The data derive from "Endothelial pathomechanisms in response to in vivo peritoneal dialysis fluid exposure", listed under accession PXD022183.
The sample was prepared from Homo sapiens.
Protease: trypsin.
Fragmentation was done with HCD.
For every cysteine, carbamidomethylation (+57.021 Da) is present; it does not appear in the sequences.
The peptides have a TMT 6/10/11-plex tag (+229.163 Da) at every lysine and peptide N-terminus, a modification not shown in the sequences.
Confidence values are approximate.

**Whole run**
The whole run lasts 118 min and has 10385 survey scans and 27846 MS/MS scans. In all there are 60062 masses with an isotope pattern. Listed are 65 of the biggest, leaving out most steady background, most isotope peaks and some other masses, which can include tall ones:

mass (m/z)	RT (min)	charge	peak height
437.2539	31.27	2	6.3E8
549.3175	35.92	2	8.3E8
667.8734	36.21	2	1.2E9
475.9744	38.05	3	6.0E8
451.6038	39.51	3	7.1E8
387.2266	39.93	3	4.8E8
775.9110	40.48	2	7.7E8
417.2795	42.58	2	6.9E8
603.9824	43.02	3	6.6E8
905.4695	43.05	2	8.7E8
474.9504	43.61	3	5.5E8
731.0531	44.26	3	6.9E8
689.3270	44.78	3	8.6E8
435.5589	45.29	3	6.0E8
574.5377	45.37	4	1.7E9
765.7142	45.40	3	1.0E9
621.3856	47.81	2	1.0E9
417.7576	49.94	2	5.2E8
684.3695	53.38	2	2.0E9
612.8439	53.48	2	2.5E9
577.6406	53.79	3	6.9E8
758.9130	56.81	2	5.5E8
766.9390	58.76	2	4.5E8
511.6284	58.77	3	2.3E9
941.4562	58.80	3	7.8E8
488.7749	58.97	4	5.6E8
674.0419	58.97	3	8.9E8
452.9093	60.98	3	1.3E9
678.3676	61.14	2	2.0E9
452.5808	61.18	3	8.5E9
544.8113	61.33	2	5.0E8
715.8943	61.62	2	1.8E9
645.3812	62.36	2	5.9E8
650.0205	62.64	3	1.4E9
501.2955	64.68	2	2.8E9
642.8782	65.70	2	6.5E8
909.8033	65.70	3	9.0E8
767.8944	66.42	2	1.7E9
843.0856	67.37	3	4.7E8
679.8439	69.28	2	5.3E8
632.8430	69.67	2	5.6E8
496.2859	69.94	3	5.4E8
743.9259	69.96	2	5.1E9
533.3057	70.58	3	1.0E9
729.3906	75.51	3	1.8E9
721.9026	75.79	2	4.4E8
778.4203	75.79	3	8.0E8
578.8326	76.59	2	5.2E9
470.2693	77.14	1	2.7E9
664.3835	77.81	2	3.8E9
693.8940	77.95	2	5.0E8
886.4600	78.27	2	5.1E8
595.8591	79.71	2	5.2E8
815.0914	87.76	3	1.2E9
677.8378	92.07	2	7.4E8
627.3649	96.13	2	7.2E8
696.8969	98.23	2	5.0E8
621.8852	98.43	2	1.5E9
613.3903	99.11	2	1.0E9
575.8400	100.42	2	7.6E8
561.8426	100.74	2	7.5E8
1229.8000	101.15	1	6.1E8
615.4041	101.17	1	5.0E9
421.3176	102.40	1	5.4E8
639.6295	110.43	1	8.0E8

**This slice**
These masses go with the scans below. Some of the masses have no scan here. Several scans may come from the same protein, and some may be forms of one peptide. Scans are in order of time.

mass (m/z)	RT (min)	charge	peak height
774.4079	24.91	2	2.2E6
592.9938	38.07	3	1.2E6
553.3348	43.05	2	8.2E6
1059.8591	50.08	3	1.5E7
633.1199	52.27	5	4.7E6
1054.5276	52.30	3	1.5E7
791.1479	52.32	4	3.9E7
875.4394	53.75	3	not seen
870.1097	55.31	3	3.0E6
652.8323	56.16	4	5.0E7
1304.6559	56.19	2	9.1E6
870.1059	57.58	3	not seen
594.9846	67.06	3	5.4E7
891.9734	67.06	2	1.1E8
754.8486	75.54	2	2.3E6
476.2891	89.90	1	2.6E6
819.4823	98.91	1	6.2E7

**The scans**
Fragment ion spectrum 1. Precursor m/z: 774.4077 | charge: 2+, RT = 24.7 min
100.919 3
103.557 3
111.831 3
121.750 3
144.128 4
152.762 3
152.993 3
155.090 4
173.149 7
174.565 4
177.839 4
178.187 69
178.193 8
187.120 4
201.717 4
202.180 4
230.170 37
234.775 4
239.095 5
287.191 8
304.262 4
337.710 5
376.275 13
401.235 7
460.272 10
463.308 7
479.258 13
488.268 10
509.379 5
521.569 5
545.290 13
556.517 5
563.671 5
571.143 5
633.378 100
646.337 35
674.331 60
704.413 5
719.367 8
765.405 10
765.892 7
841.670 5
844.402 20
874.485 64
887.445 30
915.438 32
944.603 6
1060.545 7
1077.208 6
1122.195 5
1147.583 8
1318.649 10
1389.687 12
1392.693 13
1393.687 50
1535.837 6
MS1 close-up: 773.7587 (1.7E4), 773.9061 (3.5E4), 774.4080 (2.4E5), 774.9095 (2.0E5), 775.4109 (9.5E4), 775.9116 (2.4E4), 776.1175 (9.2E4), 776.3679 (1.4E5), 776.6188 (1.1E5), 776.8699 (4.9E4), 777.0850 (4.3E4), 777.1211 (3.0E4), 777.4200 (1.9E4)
Peptide call: GNSGEP(+15.99)GAP(+15.99)GSK, probability 75%
Protein: Collagen alpha-1(I) chain (COL1A1, P02452), if the peptide is right
Marked peaks: 376.275 is y1 +K | 463.308 is y2 +S | 633.378 is y4 +P(+15.99)G | 704.413 is y5 +A | 874.485 is y7 +P(+15.99)G | 1060.545 is y9 +GE | 1147.583 is y10 +S | 287.191 is b1 +G | 401.235 is b2 +N | 488.268 is b3 +S | 545.290 is b4 +G | 674.331 is b5 +E | 844.402 is b7 +P(+15.99)G | 915.438 is b8 +A | 460.272 is a3 | 646.337 is a5 | 887.445 is a8 | 765.405 is precursor-H2O++ | 765.892 is precursor-NH3++ | 230.170 is cleaved tag

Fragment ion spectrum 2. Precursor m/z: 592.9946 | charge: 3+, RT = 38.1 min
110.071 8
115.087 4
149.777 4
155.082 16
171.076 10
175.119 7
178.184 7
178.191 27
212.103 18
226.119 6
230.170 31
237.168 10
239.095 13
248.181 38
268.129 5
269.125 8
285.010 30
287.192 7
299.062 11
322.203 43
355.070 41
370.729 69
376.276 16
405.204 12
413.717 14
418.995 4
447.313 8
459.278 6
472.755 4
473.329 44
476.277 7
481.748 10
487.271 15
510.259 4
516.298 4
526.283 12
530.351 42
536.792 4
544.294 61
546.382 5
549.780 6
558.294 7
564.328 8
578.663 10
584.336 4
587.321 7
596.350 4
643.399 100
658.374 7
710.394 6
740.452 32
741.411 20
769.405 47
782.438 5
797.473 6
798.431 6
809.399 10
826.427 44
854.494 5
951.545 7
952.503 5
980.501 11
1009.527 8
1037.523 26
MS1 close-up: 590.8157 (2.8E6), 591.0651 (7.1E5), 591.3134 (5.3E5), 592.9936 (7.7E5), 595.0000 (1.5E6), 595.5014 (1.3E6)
Peptide call: GP(+15.99)SGPQGPGGPP(+15.99)GPK, probability 75%
Protein: Collagen alpha-1(I) chain (COL1A1, P02452), if the peptide is right
Marked peaks: 376.276 is y1 +K | 473.329 is y2 +P | 237.168 is y2++ | 530.351 is y3 +G | 643.399 is y4 +P(+15.99) | 322.203 is y4++ | 740.452 is y5 +P | 370.729 is y5++ | 797.473 is y6 +G | 854.494 is y7 +G | 951.545 is y8 +P | 476.277 is y8++ | 287.192 is b1 +G | 487.271 is b3 +P(+15.99)S | 544.294 is b4 +G | 769.405 is b6 +PQ | 826.427 is b7 +G | 980.501 is b9 +PG | 1037.523 is b10 +G | 526.283 is b4-H2O | 809.399 is b7-NH3 | 459.278 is a3 | 516.298 is a4 | 741.411 is a6 | 798.431 is a7 | 952.503 is a9 | 1009.527 is a10 | 587.321 is precursor-NH3+++ | 155.082 is internal-GP | 171.076 is internal-P(+15.99)G | 212.103 is internal-GPG | 226.119 is internal-PQ | 268.129 is internal-GPP(+15.99) | 269.125 is internal-GPGG | 230.170 is cleaved tag

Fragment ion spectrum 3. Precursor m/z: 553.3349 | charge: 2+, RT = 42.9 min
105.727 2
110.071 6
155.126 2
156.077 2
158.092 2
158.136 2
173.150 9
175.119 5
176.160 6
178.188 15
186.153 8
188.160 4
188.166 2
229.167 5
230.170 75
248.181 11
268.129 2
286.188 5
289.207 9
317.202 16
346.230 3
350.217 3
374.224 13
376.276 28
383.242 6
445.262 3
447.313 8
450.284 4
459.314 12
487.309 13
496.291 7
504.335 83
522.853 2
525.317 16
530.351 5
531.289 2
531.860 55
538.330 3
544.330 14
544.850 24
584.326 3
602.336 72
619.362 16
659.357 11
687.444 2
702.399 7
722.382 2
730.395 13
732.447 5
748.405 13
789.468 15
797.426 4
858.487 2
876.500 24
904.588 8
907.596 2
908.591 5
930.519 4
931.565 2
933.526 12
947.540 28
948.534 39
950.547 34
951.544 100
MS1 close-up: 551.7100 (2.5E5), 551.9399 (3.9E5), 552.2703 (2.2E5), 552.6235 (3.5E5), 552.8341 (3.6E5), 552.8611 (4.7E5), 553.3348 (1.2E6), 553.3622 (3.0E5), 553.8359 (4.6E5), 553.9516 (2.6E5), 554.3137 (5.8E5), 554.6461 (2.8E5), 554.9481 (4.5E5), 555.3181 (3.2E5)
Peptide call: SGLDGAK, probability 99%
Protein: Collagen alpha-1(I) chain (COL1A1, P02452)
Marked peaks: 376.276 is y1 +K | 447.313 is y2 +A | 504.335 is y3 +G | 619.362 is y4 +D | 732.447 is y5 +L | 789.468 is y6 +G | 317.202 is b1 +S | 374.224 is b2 +G | 487.309 is b3 +L | 602.336 is b4 +D | 659.357 is b5 +G | 730.395 is b6 +A | 584.326 is b4-H2O | 289.207 is a1 | 346.230 is a2 | 459.314 is a3 | 702.399 is a6 | 544.330 is precursor-H2O++ | 230.170 is cleaved tag

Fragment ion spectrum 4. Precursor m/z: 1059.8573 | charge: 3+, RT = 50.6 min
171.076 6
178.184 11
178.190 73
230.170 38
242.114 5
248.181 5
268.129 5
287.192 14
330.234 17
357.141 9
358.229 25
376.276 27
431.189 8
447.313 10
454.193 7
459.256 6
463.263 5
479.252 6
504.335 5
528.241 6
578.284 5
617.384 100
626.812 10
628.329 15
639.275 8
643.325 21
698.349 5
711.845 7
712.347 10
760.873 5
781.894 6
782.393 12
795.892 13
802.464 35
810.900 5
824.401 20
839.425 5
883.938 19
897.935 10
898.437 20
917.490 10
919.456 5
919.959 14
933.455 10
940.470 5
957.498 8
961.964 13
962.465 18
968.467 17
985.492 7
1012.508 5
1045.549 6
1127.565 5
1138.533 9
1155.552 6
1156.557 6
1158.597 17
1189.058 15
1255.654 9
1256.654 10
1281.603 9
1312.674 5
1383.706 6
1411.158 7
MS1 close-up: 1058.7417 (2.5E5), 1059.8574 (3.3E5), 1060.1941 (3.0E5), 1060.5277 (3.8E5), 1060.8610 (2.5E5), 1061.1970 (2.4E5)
Peptide call: GAP(+15.99)GDRGEP(+15.99)GPP(+15.99)GPAGFAGPP(+15.99)GADGQP(+15.99)GAK, probability 70%
Protein: Collagen alpha-1(I) chain (COL1A1, P02452), if the peptide is right
Marked peaks: 376.276 is y1 +K | 447.313 is y2 +A | 504.335 is y3 +G | 617.384 is y4 +P(+15.99) | 802.464 is y6 +GQ | 917.490 is y7 +D | 1045.549 is y9 +GA | 1158.597 is y10 +P(+15.99) | 1255.654 is y11 +P | 628.329 is y11++ | 1312.674 is y12 +G | 1383.706 is y13 +A | 287.192 is b1 +G | 358.229 is b2 +A | 643.325 is b5 +P(+15.99)GD | 985.492 is b8 +RGE | 1155.552 is b10 +P(+15.99)G | 578.284 is b10++ | 626.812 is b11++ +P | 711.845 is b13++ +P(+15.99)G | 795.892 is b15++ +PA | 824.401 is b16++ +G | 897.935 is b17++ +F | 933.455 is b18++ +A | 961.964 is b19++ +G | 782.393 is b6-NH3 | 839.425 is b7-NH3 | 968.467 is b8-NH3 | 1138.533 is b10-NH3 | 330.234 is a2 | 957.498 is a8 | 1127.565 is a10 | 171.076 is internal-P(+15.99)G | 242.114 is internal-QP(+15.99) | 268.129 is internal-P(+15.99)GP | 357.141 is internal-AP(+15.99)GD | 454.193 is internal-PP(+15.99)GAD | 230.170 is cleaved tag | 712.347 is b13++ iso1 | 898.437 is b17++ iso1 | 962.465 is b19++ iso1 | 1156.557 is b10 iso1 | 1256.654 is y11 iso1

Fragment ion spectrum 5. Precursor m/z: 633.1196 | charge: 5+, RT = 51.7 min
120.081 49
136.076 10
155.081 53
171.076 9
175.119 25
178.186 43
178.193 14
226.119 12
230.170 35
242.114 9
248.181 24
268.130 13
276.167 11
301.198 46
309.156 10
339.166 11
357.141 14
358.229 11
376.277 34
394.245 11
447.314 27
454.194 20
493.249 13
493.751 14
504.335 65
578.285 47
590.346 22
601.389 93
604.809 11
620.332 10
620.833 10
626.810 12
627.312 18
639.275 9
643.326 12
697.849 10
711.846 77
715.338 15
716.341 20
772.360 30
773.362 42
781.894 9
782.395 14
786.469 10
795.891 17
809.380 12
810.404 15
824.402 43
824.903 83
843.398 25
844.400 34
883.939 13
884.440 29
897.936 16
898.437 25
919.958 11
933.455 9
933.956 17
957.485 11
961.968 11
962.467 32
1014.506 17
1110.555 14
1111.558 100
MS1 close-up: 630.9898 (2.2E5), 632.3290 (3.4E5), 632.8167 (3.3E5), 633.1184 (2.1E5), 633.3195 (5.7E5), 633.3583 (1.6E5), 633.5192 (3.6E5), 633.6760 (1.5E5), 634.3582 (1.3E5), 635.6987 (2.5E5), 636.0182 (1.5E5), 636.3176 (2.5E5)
Peptide call: GAP(+15.99)GDRGEP(+15.99)GPP(+15.99)GPAGFAGPP(+15.99)GADGQPGAK, probability 65%
Protein: Collagen alpha-1(I) chain (COL1A1, P02452), if the peptide is right
Marked peaks: 376.277 is y1 +K | 447.314 is y2 +A | 504.335 is y3 +G | 601.389 is y4 +P | 301.198 is y4++ | 786.469 is y6 +GQ | 620.332 is y11++ | 358.229 is b2 +GA | 643.326 is b5 +P(+15.99)GD | 493.249 is b8++ +RGE | 578.285 is b10++ +P(+15.99)G | 626.810 is b11++ +P | 711.846 is b13++ +P(+15.99)G | 795.891 is b15++ +PA | 824.402 is b16++ +G | 897.936 is b17++ +F | 933.455 is b18++ +A | 961.968 is b19++ +G | 782.395 is b6-NH3 | 226.119 is internal-GPA | 242.114 is internal-AP(+15.99)G | 268.130 is internal-P(+15.99)GP | 339.166 is internal-P(+15.99)GPA | 357.141 is internal-AP(+15.99)GD | 454.194 is internal-PP(+15.99)GAD | 120.081 is immonium F | 230.170 is cleaved tag | 493.751 is b8++ iso1 | 620.833 is y11++ iso1 | 627.312 is b11++ iso1 | 824.903 is b16++ iso1 | 898.437 is b17++ iso1 | 933.956 is b18++ iso1

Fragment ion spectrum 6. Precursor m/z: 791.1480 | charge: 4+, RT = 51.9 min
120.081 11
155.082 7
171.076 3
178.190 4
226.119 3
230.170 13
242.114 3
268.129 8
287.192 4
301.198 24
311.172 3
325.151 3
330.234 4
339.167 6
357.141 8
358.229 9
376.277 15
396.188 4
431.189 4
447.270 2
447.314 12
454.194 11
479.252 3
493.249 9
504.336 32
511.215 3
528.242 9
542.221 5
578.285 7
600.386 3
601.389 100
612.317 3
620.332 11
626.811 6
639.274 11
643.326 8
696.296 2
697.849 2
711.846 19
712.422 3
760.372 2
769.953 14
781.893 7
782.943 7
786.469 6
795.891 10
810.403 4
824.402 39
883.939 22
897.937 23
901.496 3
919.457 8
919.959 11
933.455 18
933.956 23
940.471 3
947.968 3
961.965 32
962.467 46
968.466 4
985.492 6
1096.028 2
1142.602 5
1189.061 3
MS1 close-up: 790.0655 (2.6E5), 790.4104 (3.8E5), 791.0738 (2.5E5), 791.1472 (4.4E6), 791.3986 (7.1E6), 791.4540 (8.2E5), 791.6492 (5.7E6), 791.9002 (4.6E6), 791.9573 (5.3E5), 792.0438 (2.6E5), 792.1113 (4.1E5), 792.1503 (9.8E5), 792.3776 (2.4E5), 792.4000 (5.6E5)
Peptide call: GAP(+15.99)GDRGEP(+15.99)GPP(+15.99)GPAGFAGPP(+15.99)GADGQPGAK, probability 70%
Protein: Collagen alpha-1(I) chain (COL1A1, P02452), if the peptide is right
Marked peaks: 376.277 is y1 +K | 447.314 is y2 +A | 504.336 is y3 +G | 601.389 is y4 +P | 301.198 is y4++ | 786.469 is y6 +GQ | 901.496 is y7 +D | 1142.602 is y10 +P(+15.99)GA | 620.332 is y11++ +P | 287.192 is b1 +G | 358.229 is b2 +A | 643.326 is b5 +P(+15.99)GD | 985.492 is b8 +RGE | 493.249 is b8++ | 578.285 is b10++ +P(+15.99)G | 626.811 is b11++ +P | 711.846 is b13++ +P(+15.99)G | 760.372 is b14++ +P | 795.891 is b15++ +A | 824.402 is b16++ +G | 897.937 is b17++ +F | 933.455 is b18++ +A | 961.965 is b19++ +G | 712.422 is y5-NH3 | 968.466 is b8-NH3 | 330.234 is a2 | 155.082 is internal-GP | 171.076 is internal-P(+15.99)G | 226.119 is internal-QP | 242.114 is internal-AP(+15.99)G | 268.129 is internal-P(+15.99)GP | 325.151 is internal-GPP(+15.99)G | 339.167 is internal-P(+15.99)GPA | 357.141 is internal-AP(+15.99)GD | 396.188 is internal-P(+15.99)GPAG | 454.194 is internal-PP(+15.99)GAD | 511.215 is internal-PP(+15.99)GADG | 542.221 is internal-P(+15.99)GADGQ | 120.081 is immonium F | 230.170 is cleaved tag | 933.956 is b18++ iso1 | 962.467 is b19++ iso1

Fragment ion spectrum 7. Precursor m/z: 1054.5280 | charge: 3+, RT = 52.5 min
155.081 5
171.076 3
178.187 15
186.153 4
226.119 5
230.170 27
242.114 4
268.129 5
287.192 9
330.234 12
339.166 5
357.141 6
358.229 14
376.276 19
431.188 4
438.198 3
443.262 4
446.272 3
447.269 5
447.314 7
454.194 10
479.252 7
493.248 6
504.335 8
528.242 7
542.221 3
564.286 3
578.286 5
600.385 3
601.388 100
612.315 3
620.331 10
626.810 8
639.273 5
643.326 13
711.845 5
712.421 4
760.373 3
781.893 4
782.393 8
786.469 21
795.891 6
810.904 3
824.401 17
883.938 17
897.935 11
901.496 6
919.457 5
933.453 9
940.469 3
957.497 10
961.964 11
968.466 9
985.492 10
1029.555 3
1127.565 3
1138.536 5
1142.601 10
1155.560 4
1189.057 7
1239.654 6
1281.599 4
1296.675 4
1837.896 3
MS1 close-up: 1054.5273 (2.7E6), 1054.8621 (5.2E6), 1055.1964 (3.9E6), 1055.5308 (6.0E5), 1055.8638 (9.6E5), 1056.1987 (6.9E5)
Peptide call: GAP(+15.99)GDRGEP(+15.99)GPP(+15.99)GPAGFAGPP(+15.99)GADGQPGAK, probability 70%
Protein: Collagen alpha-1(I) chain (COL1A1, P02452), if the peptide is right
Marked peaks: 376.276 is y1 +K | 447.314 is y2 +A | 504.335 is y3 +G | 601.388 is y4 +P | 786.469 is y6 +GQ | 901.496 is y7 +D | 1029.555 is y9 +GA | 1142.601 is y10 +P(+15.99) | 1239.654 is y11 +P | 620.331 is y11++ | 1296.675 is y12 +G | 287.192 is b1 +G | 358.229 is b2 +A | 643.326 is b5 +P(+15.99)GD | 985.492 is b8 +RGE | 493.248 is b8++ | 1155.560 is b10 +P(+15.99)G | 578.286 is b10++ | 626.810 is b11++ +P | 711.845 is b13++ +P(+15.99)G | 760.373 is b14++ +P | 795.891 is b15++ +A | 824.401 is b16++ +G | 897.935 is b17++ +F | 933.453 is b18++ +A | 961.964 is b19++ +G | 712.421 is y5-NH3 | 782.393 is b6-NH3 | 968.466 is b8-NH3 | 1138.536 is b10-NH3 | 330.234 is a2 | 957.497 is a8 | 1127.565 is a10 | 155.081 is internal-GP | 171.076 is internal-P(+15.99)G | 226.119 is internal-QP | 242.114 is internal-AP(+15.99)G | 268.129 is internal-P(+15.99)GP | 339.166 is internal-P(+15.99)GPA | 357.141 is internal-AP(+15.99)GD | 438.198 is internal-P(+15.99)GPP(+15.99)G | 454.194 is internal-PP(+15.99)GAD | 542.221 is internal-P(+15.99)GADGQ | 230.170 is cleaved tag

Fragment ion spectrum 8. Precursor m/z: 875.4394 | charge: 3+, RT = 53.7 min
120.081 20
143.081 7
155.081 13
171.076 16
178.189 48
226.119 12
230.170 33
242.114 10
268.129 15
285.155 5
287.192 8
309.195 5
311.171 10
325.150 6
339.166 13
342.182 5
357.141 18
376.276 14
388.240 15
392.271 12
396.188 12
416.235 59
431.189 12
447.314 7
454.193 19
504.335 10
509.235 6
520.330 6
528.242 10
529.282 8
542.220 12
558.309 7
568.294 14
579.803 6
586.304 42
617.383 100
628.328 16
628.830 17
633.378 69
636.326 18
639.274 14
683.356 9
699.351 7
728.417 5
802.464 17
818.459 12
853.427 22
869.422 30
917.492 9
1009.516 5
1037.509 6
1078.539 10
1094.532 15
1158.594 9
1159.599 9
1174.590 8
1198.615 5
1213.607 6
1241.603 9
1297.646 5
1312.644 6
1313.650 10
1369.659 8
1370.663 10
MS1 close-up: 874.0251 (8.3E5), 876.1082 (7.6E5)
Peptide call: GEP(+15.99)GPP(+15.99)GP(+15.99)AGFAGPP(+15.99)GADGQP(+15.99)GAK, probability 60%; GEP(+15.99)GP(+15.99)P(+15.99)GPAGFAGPP(+15.99)GADGQP(+15.99)GAK, probability 15%
Too few site-determining ions to place the modification firmly.
Protein: Collagen alpha-1(I) chain (COL1A1, P02452), if the peptide is right
Marked peaks for the first candidate: 376.276 is y1 +K | 447.314 is y2 +A | 504.335 is y3 +G | 617.383 is y4 +P(+15.99) | 309.195 is y4++ | 802.464 is y6 +GQ | 917.492 is y7 +D | 1158.594 is y10 +P(+15.99)GA | 579.803 is y10++ | 628.328 is y11++ +P | 699.351 is y21+++ | 287.192 is b1 +G | 416.235 is b2 +E | 529.282 is b3 +P(+15.99) | 586.304 is b4 +G | 683.356 is b5 +P | 853.427 is b7 +P(+15.99)G | 1037.509 is b9 +P(+15.99)A | 1094.532 is b10 +G | 1241.603 is b11 +F | 1312.644 is b12 +A | 1369.659 is b13 +G | 728.417 is y5-NH3 | 568.294 is b4-H2O | 388.240 is a2 | 558.309 is a4 | 1009.516 is a9 | 1213.607 is a11 | 143.081 is internal-P(+15.99)G-CO | 155.081 is internal-GP | 171.076 is internal-P(+15.99)G | 226.119 is internal-AGP | 242.114 is internal-QP(+15.99) | 268.129 is internal-P(+15.99)GP | 325.150 is internal-GPP(+15.99)G | 339.166 is internal-AGPP(+15.99) | 357.141 is internal-P(+15.99)GAD | 454.193 is internal-PP(+15.99)GAD | 509.235 is internal-PP(+15.99)GP(+15.99)AG | 542.220 is internal-P(+15.99)GADGQ | 120.081 is immonium F | 230.170 is cleaved tag | 628.830 is y11++ iso1 | 1159.599 is y10 iso1 | 1313.650 is b12 iso1 | 1370.663 is b13 iso1

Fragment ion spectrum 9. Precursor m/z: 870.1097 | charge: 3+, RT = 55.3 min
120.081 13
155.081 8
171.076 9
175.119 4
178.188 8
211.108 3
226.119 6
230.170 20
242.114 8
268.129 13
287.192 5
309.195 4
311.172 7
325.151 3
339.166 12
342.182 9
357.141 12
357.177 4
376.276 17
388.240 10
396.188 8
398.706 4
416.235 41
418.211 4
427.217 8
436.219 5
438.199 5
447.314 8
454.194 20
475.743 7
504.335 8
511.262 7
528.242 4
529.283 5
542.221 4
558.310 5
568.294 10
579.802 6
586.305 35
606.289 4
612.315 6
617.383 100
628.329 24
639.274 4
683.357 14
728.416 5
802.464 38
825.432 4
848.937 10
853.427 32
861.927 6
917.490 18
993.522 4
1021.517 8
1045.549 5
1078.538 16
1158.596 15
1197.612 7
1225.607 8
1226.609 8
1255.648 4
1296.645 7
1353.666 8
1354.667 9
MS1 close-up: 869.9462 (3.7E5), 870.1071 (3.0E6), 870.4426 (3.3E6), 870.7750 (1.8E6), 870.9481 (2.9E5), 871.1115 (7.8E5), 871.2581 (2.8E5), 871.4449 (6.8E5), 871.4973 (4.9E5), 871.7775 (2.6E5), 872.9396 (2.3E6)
Peptide call: GEP(+15.99)GPP(+15.99)GPAGFAGPP(+15.99)GADGQP(+15.99)GAK, probability 75%
Protein: Collagen alpha-1(I) chain (COL1A1, P02452), if the peptide is right
Marked peaks: 376.276 is y1 +K | 447.314 is y2 +A | 504.335 is y3 +G | 617.383 is y4 +P(+15.99) | 309.195 is y4++ | 802.464 is y6 +GQ | 917.490 is y7 +D | 1045.549 is y9 +GA | 1158.596 is y10 +P(+15.99) | 579.802 is y10++ | 1255.648 is y11 +P | 628.329 is y11++ | 287.192 is b1 +G | 416.235 is b2 +E | 529.283 is b3 +P(+15.99) | 586.305 is b4 +G | 683.357 is b5 +P | 853.427 is b7 +P(+15.99)G | 1021.517 is b9 +PA | 1078.538 is b10 +G | 1225.607 is b11 +F | 1296.645 is b12 +A | 1353.666 is b13 +G | 728.416 is y5-NH3 | 568.294 is b4-H2O | 388.240 is a2 | 558.310 is a4 | 825.432 is a7 | 993.522 is a9 | 1197.612 is a11 | 155.081 is internal-GP | 171.076 is internal-P(+15.99)G | 211.108 is internal-PP(+15.99) | 226.119 is internal-GPA | 242.114 is internal-QP(+15.99) | 268.129 is internal-P(+15.99)GP | 325.151 is internal-GPP(+15.99)G | 339.166 is internal-P(+15.99)GPA | 357.141 is internal-P(+15.99)GAD | 396.188 is internal-P(+15.99)GPAG | 436.219 is internal-PP(+15.99)GPA | 438.199 is internal-P(+15.99)GPP(+15.99)G | 454.194 is internal-PP(+15.99)GAD | 542.221 is internal-P(+15.99)GADGQ | 120.081 is immonium F | 230.170 is cleaved tag | 1226.609 is b11 iso1 | 1354.667 is b13 iso1

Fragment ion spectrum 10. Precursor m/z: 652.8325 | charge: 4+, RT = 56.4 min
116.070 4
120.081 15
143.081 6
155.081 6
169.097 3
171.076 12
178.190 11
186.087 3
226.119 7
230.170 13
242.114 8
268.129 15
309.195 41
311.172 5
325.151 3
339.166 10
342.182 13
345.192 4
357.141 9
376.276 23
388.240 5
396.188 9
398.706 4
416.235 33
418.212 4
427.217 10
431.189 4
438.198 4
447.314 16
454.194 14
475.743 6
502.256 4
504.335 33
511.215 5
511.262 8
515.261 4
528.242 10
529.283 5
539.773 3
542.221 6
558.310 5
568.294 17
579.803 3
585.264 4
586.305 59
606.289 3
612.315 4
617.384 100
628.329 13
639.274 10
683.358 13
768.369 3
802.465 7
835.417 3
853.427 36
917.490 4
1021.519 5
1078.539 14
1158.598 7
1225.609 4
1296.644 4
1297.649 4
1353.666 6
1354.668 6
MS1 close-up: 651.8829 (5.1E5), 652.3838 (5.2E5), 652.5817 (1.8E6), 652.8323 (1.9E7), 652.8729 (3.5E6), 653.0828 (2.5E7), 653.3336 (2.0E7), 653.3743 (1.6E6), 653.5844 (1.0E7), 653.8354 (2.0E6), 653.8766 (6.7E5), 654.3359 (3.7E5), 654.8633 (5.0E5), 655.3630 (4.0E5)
Peptide call: GEP(+15.99)GPP(+15.99)GPAGFAGPP(+15.99)GADGQP(+15.99)GAK, probability 75%
Protein: Collagen alpha-1(I) chain (COL1A1, P02452), if the peptide is right
Marked peaks: 376.276 is y1 +K | 447.314 is y2 +A | 504.335 is y3 +G | 617.384 is y4 +P(+15.99) | 309.195 is y4++ | 802.465 is y6 +GQ | 917.490 is y7 +D | 1158.598 is y10 +P(+15.99)GA | 579.803 is y10++ | 628.329 is y11++ +P | 416.235 is b2 +GE | 529.283 is b3 +P(+15.99) | 586.305 is b4 +G | 683.358 is b5 +P | 853.427 is b7 +P(+15.99)G | 1021.519 is b9 +PA | 1078.539 is b10 +G | 1225.609 is b11 +F | 1296.644 is b12 +A | 1353.666 is b13 +G | 568.294 is b4-H2O | 835.417 is b7-H2O | 388.240 is a2 | 558.310 is a4 | 143.081 is internal-P(+15.99)G-CO | 155.081 is internal-GP | 169.097 is internal-PA | 171.076 is internal-P(+15.99)G | 186.087 is internal-GQ | 226.119 is internal-GPA | 242.114 is internal-QP(+15.99) | 268.129 is internal-P(+15.99)GP | 325.151 is internal-GPP(+15.99)G | 339.166 is internal-P(+15.99)GPA | 357.141 is internal-P(+15.99)GAD | 396.188 is internal-P(+15.99)GPAG | 438.198 is internal-P(+15.99)GPP(+15.99)G | 454.194 is internal-PP(+15.99)GAD | 511.215 is internal-PP(+15.99)GADG | 542.221 is internal-P(+15.99)GADGQ | 120.081 is immonium F | 230.170 is cleaved tag | 1297.649 is b12 iso1 | 1354.668 is b13 iso1

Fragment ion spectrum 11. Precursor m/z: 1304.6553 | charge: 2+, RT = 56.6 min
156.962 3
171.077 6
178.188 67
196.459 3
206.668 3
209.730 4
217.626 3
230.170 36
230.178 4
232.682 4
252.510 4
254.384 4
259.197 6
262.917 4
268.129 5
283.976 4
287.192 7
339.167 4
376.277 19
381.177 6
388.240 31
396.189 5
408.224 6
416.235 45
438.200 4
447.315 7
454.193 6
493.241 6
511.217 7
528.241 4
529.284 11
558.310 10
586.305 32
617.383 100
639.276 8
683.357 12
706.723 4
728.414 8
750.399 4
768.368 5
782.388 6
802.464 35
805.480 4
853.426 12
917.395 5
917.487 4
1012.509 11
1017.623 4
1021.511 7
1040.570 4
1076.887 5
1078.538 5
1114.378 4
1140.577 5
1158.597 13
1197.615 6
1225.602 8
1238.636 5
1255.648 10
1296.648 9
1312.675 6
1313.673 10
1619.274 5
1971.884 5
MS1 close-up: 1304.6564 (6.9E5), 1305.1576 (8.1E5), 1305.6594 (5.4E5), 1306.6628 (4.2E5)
Peptide call: GEP(+15.99)GPP(+15.99)GPAGFAGPP(+15.99)GADGQP(+15.99)GAK, probability 75%
Protein: Collagen alpha-1(I) chain (COL1A1, P02452), if the peptide is right
Marked peaks: 376.277 is y1 +K | 447.315 is y2 +A | 617.383 is y4 +P(+15.99)G | 802.464 is y6 +GQ | 917.487 is y7 +D | 1158.597 is y10 +P(+15.99)GA | 1255.648 is y11 +P | 1312.675 is y12 +G | 287.192 is b1 +G | 416.235 is b2 +E | 529.284 is b3 +P(+15.99) | 586.305 is b4 +G | 683.357 is b5 +P | 853.426 is b7 +P(+15.99)G | 1021.511 is b9 +PA | 1078.538 is b10 +G | 1225.602 is b11 +F | 1296.648 is b12 +A | 728.414 is y5-NH3 | 1140.577 is y10-H2O | 259.197 is a1 | 388.240 is a2 | 558.310 is a4 | 1197.615 is a11 | 171.077 is internal-P(+15.99)G | 268.129 is internal-P(+15.99)GP | 339.167 is internal-P(+15.99)GPA | 381.177 is internal-P(+15.99)GPP(+15.99) | 396.189 is internal-P(+15.99)GPAG | 438.200 is internal-P(+15.99)GPP(+15.99)G | 454.193 is internal-PP(+15.99)GAD | 493.241 is internal-PP(+15.99)GPAG | 511.217 is internal-PP(+15.99)GADG | 230.170 is cleaved tag

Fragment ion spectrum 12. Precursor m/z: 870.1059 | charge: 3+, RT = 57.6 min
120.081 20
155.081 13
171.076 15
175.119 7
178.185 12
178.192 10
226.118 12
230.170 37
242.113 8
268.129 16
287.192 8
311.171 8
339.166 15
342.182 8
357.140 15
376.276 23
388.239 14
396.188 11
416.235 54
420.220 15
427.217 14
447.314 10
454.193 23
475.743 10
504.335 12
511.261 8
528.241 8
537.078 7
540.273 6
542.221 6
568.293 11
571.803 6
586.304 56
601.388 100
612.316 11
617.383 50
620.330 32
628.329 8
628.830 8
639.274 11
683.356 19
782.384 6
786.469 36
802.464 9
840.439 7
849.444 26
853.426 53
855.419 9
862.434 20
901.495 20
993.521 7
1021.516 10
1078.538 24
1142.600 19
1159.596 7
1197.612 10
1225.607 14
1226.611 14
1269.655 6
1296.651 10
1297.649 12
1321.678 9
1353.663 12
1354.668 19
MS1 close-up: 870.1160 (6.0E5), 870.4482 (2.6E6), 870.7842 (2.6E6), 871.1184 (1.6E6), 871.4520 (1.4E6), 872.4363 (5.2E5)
Peptide call: GEP(+15.99)GPP(+15.99)GPAGFAGP(+15.99)P(+15.99)GADGQPGAK, probability 70%
Protein: Collagen alpha-1(I) chain (COL1A1, P02452), if the peptide is right
Marked peaks: 376.276 is y1 +K | 447.314 is y2 +A | 504.335 is y3 +G | 601.388 is y4 +P | 786.469 is y6 +GQ | 901.495 is y7 +D | 1142.600 is y10 +P(+15.99)GA | 571.803 is y10++ | 628.329 is y11++ +P(+15.99) | 287.192 is b1 +G | 416.235 is b2 +E | 586.304 is b4 +P(+15.99)G | 683.356 is b5 +P | 853.426 is b7 +P(+15.99)G | 1021.516 is b9 +PA | 1078.538 is b10 +G | 1225.607 is b11 +F | 1296.651 is b12 +A | 1353.663 is b13 +G | 568.293 is b4-H2O | 388.239 is a2 | 993.521 is a9 | 1197.612 is a11 | 155.081 is internal-GP | 171.076 is internal-P(+15.99)G | 226.118 is internal-QP | 242.113 is internal-AGP(+15.99) | 268.129 is internal-P(+15.99)GP | 339.166 is internal-P(+15.99)GPA | 357.140 is internal-P(+15.99)GAD | 396.188 is internal-P(+15.99)GPAG | 542.221 is internal-P(+15.99)GADGQ | 120.081 is immonium F | 230.170 is cleaved tag | 628.830 is y11++ iso1 | 1226.611 is b11 iso1 | 1297.649 is b12 iso1 | 1354.668 is b13 iso1

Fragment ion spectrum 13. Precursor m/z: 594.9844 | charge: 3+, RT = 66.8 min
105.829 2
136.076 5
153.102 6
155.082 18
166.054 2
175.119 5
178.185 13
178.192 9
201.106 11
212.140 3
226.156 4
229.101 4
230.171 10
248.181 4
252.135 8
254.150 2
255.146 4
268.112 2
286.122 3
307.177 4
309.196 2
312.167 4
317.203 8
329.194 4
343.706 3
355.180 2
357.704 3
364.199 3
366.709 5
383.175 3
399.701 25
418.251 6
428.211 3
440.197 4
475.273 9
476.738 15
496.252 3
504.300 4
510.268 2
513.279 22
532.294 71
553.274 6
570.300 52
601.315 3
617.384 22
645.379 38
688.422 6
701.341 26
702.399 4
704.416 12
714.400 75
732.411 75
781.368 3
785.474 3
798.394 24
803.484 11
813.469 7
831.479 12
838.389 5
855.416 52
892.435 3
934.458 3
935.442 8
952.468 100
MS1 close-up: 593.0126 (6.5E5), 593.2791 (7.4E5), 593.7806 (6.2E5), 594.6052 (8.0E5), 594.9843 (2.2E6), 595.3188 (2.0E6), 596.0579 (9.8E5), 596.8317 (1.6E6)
Peptide call: STGGISVPGPMGPSGPR, probability 99%
Protein: Collagen alpha-1(I) chain (COL1A1, P02452)
Marked peaks: 175.119 is y1 +R | 329.194 is y3 +GP | 513.279 is y5 +PS | 570.300 is y6 +G | 701.341 is y7 +M | 798.394 is y8 +P | 399.701 is y8++ | 855.416 is y9 +G | 428.211 is y9++ | 952.468 is y10 +P | 476.738 is y10++ | 317.203 is b1 +S | 418.251 is b2 +T | 475.273 is b3 +G | 532.294 is b4 +G | 645.379 is b5 +I | 732.411 is b6 +S | 831.479 is b7 +V | 255.146 is y2-NH3 | 312.167 is y3-NH3 | 496.252 is y5-NH3 | 553.274 is y6-NH3 | 781.368 is y8-NH3 | 838.389 is y9-NH3 | 934.458 is y10-H2O | 935.442 is y10-NH3 | 714.400 is b6-H2O | 813.469 is b7-H2O | 504.300 is a4 | 617.384 is a5 | 704.416 is a6 | 803.484 is a7 | 155.082 is internal-PG | 201.106 is internal-PM-CO | 229.101 is internal-PM | 252.135 is internal-PGP | 254.150 is internal-VPG | 286.122 is internal-GPM | 383.175 is internal-PGPM | 440.197 is internal-PGPMG | 230.171 is cleaved tag

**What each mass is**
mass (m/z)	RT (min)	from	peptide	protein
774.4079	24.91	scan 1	GNSGEP(+15.99)GAP(+15.99)GSK (uncertain)	COL1A1, if the peptide is right
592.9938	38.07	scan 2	GP(+15.99)SGPQGPGGPP(+15.99)GPK (uncertain)	COL1A1, if the peptide is right
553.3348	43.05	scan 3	SGLDGAK	COL1A1
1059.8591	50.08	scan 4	GAP(+15.99)GDRGEP(+15.99)GPP(+15.99)GPAGFAGPP(+15.99)GADGQP(+15.99)GAK (uncertain)	COL1A1, if the peptide is right
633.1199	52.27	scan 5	GAP(+15.99)GDRGEP(+15.99)GPP(+15.99)GPAGFAGPP(+15.99)GADGQPGAK (uncertain)	COL1A1, if the peptide is right
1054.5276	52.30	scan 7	GAP(+15.99)GDRGEP(+15.99)GPP(+15.99)GPAGFAGPP(+15.99)GADGQPGAK (uncertain)	COL1A1, if the peptide is right
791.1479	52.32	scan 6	GAP(+15.99)GDRGEP(+15.99)GPP(+15.99)GPAGFAGPP(+15.99)GADGQPGAK (uncertain)	COL1A1, if the peptide is right
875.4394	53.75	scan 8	GEP(+15.99)GPP(+15.99)GP(+15.99)AGFAGPP(+15.99)GADGQP(+15.99)GAK (uncertain)	COL1A1, if the peptide is right
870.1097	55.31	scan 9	GEP(+15.99)GPP(+15.99)GPAGFAGPP(+15.99)GADGQP(+15.99)GAK (uncertain)	COL1A1, if the peptide is right
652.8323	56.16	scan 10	GEP(+15.99)GPP(+15.99)GPAGFAGPP(+15.99)GADGQP(+15.99)GAK (uncertain)	COL1A1, if the peptide is right
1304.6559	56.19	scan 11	GEP(+15.99)GPP(+15.99)GPAGFAGPP(+15.99)GADGQP(+15.99)GAK (uncertain)	COL1A1, if the peptide is right
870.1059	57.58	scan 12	GEP(+15.99)GPP(+15.99)GPAGFAGP(+15.99)P(+15.99)GADGQPGAK (uncertain)	COL1A1, if the peptide is right
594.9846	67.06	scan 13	STGGISVPGPMGPSGPR	COL1A1
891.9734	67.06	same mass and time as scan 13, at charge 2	STGGISVPGPMGPSGPR	COL1A1
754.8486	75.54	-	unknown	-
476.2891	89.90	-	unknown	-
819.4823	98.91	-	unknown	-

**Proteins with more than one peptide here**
- Scans 3 and 13: 2 peptides of Collagen alpha-1(I) chain (COL1A1, P02452). These scans cover residues 171-187 and 271-277 of its 1464 residues. Scans 1, 2, 4, 5, 6, 7, 8, 9, 10, 11 and 12 may belong here too.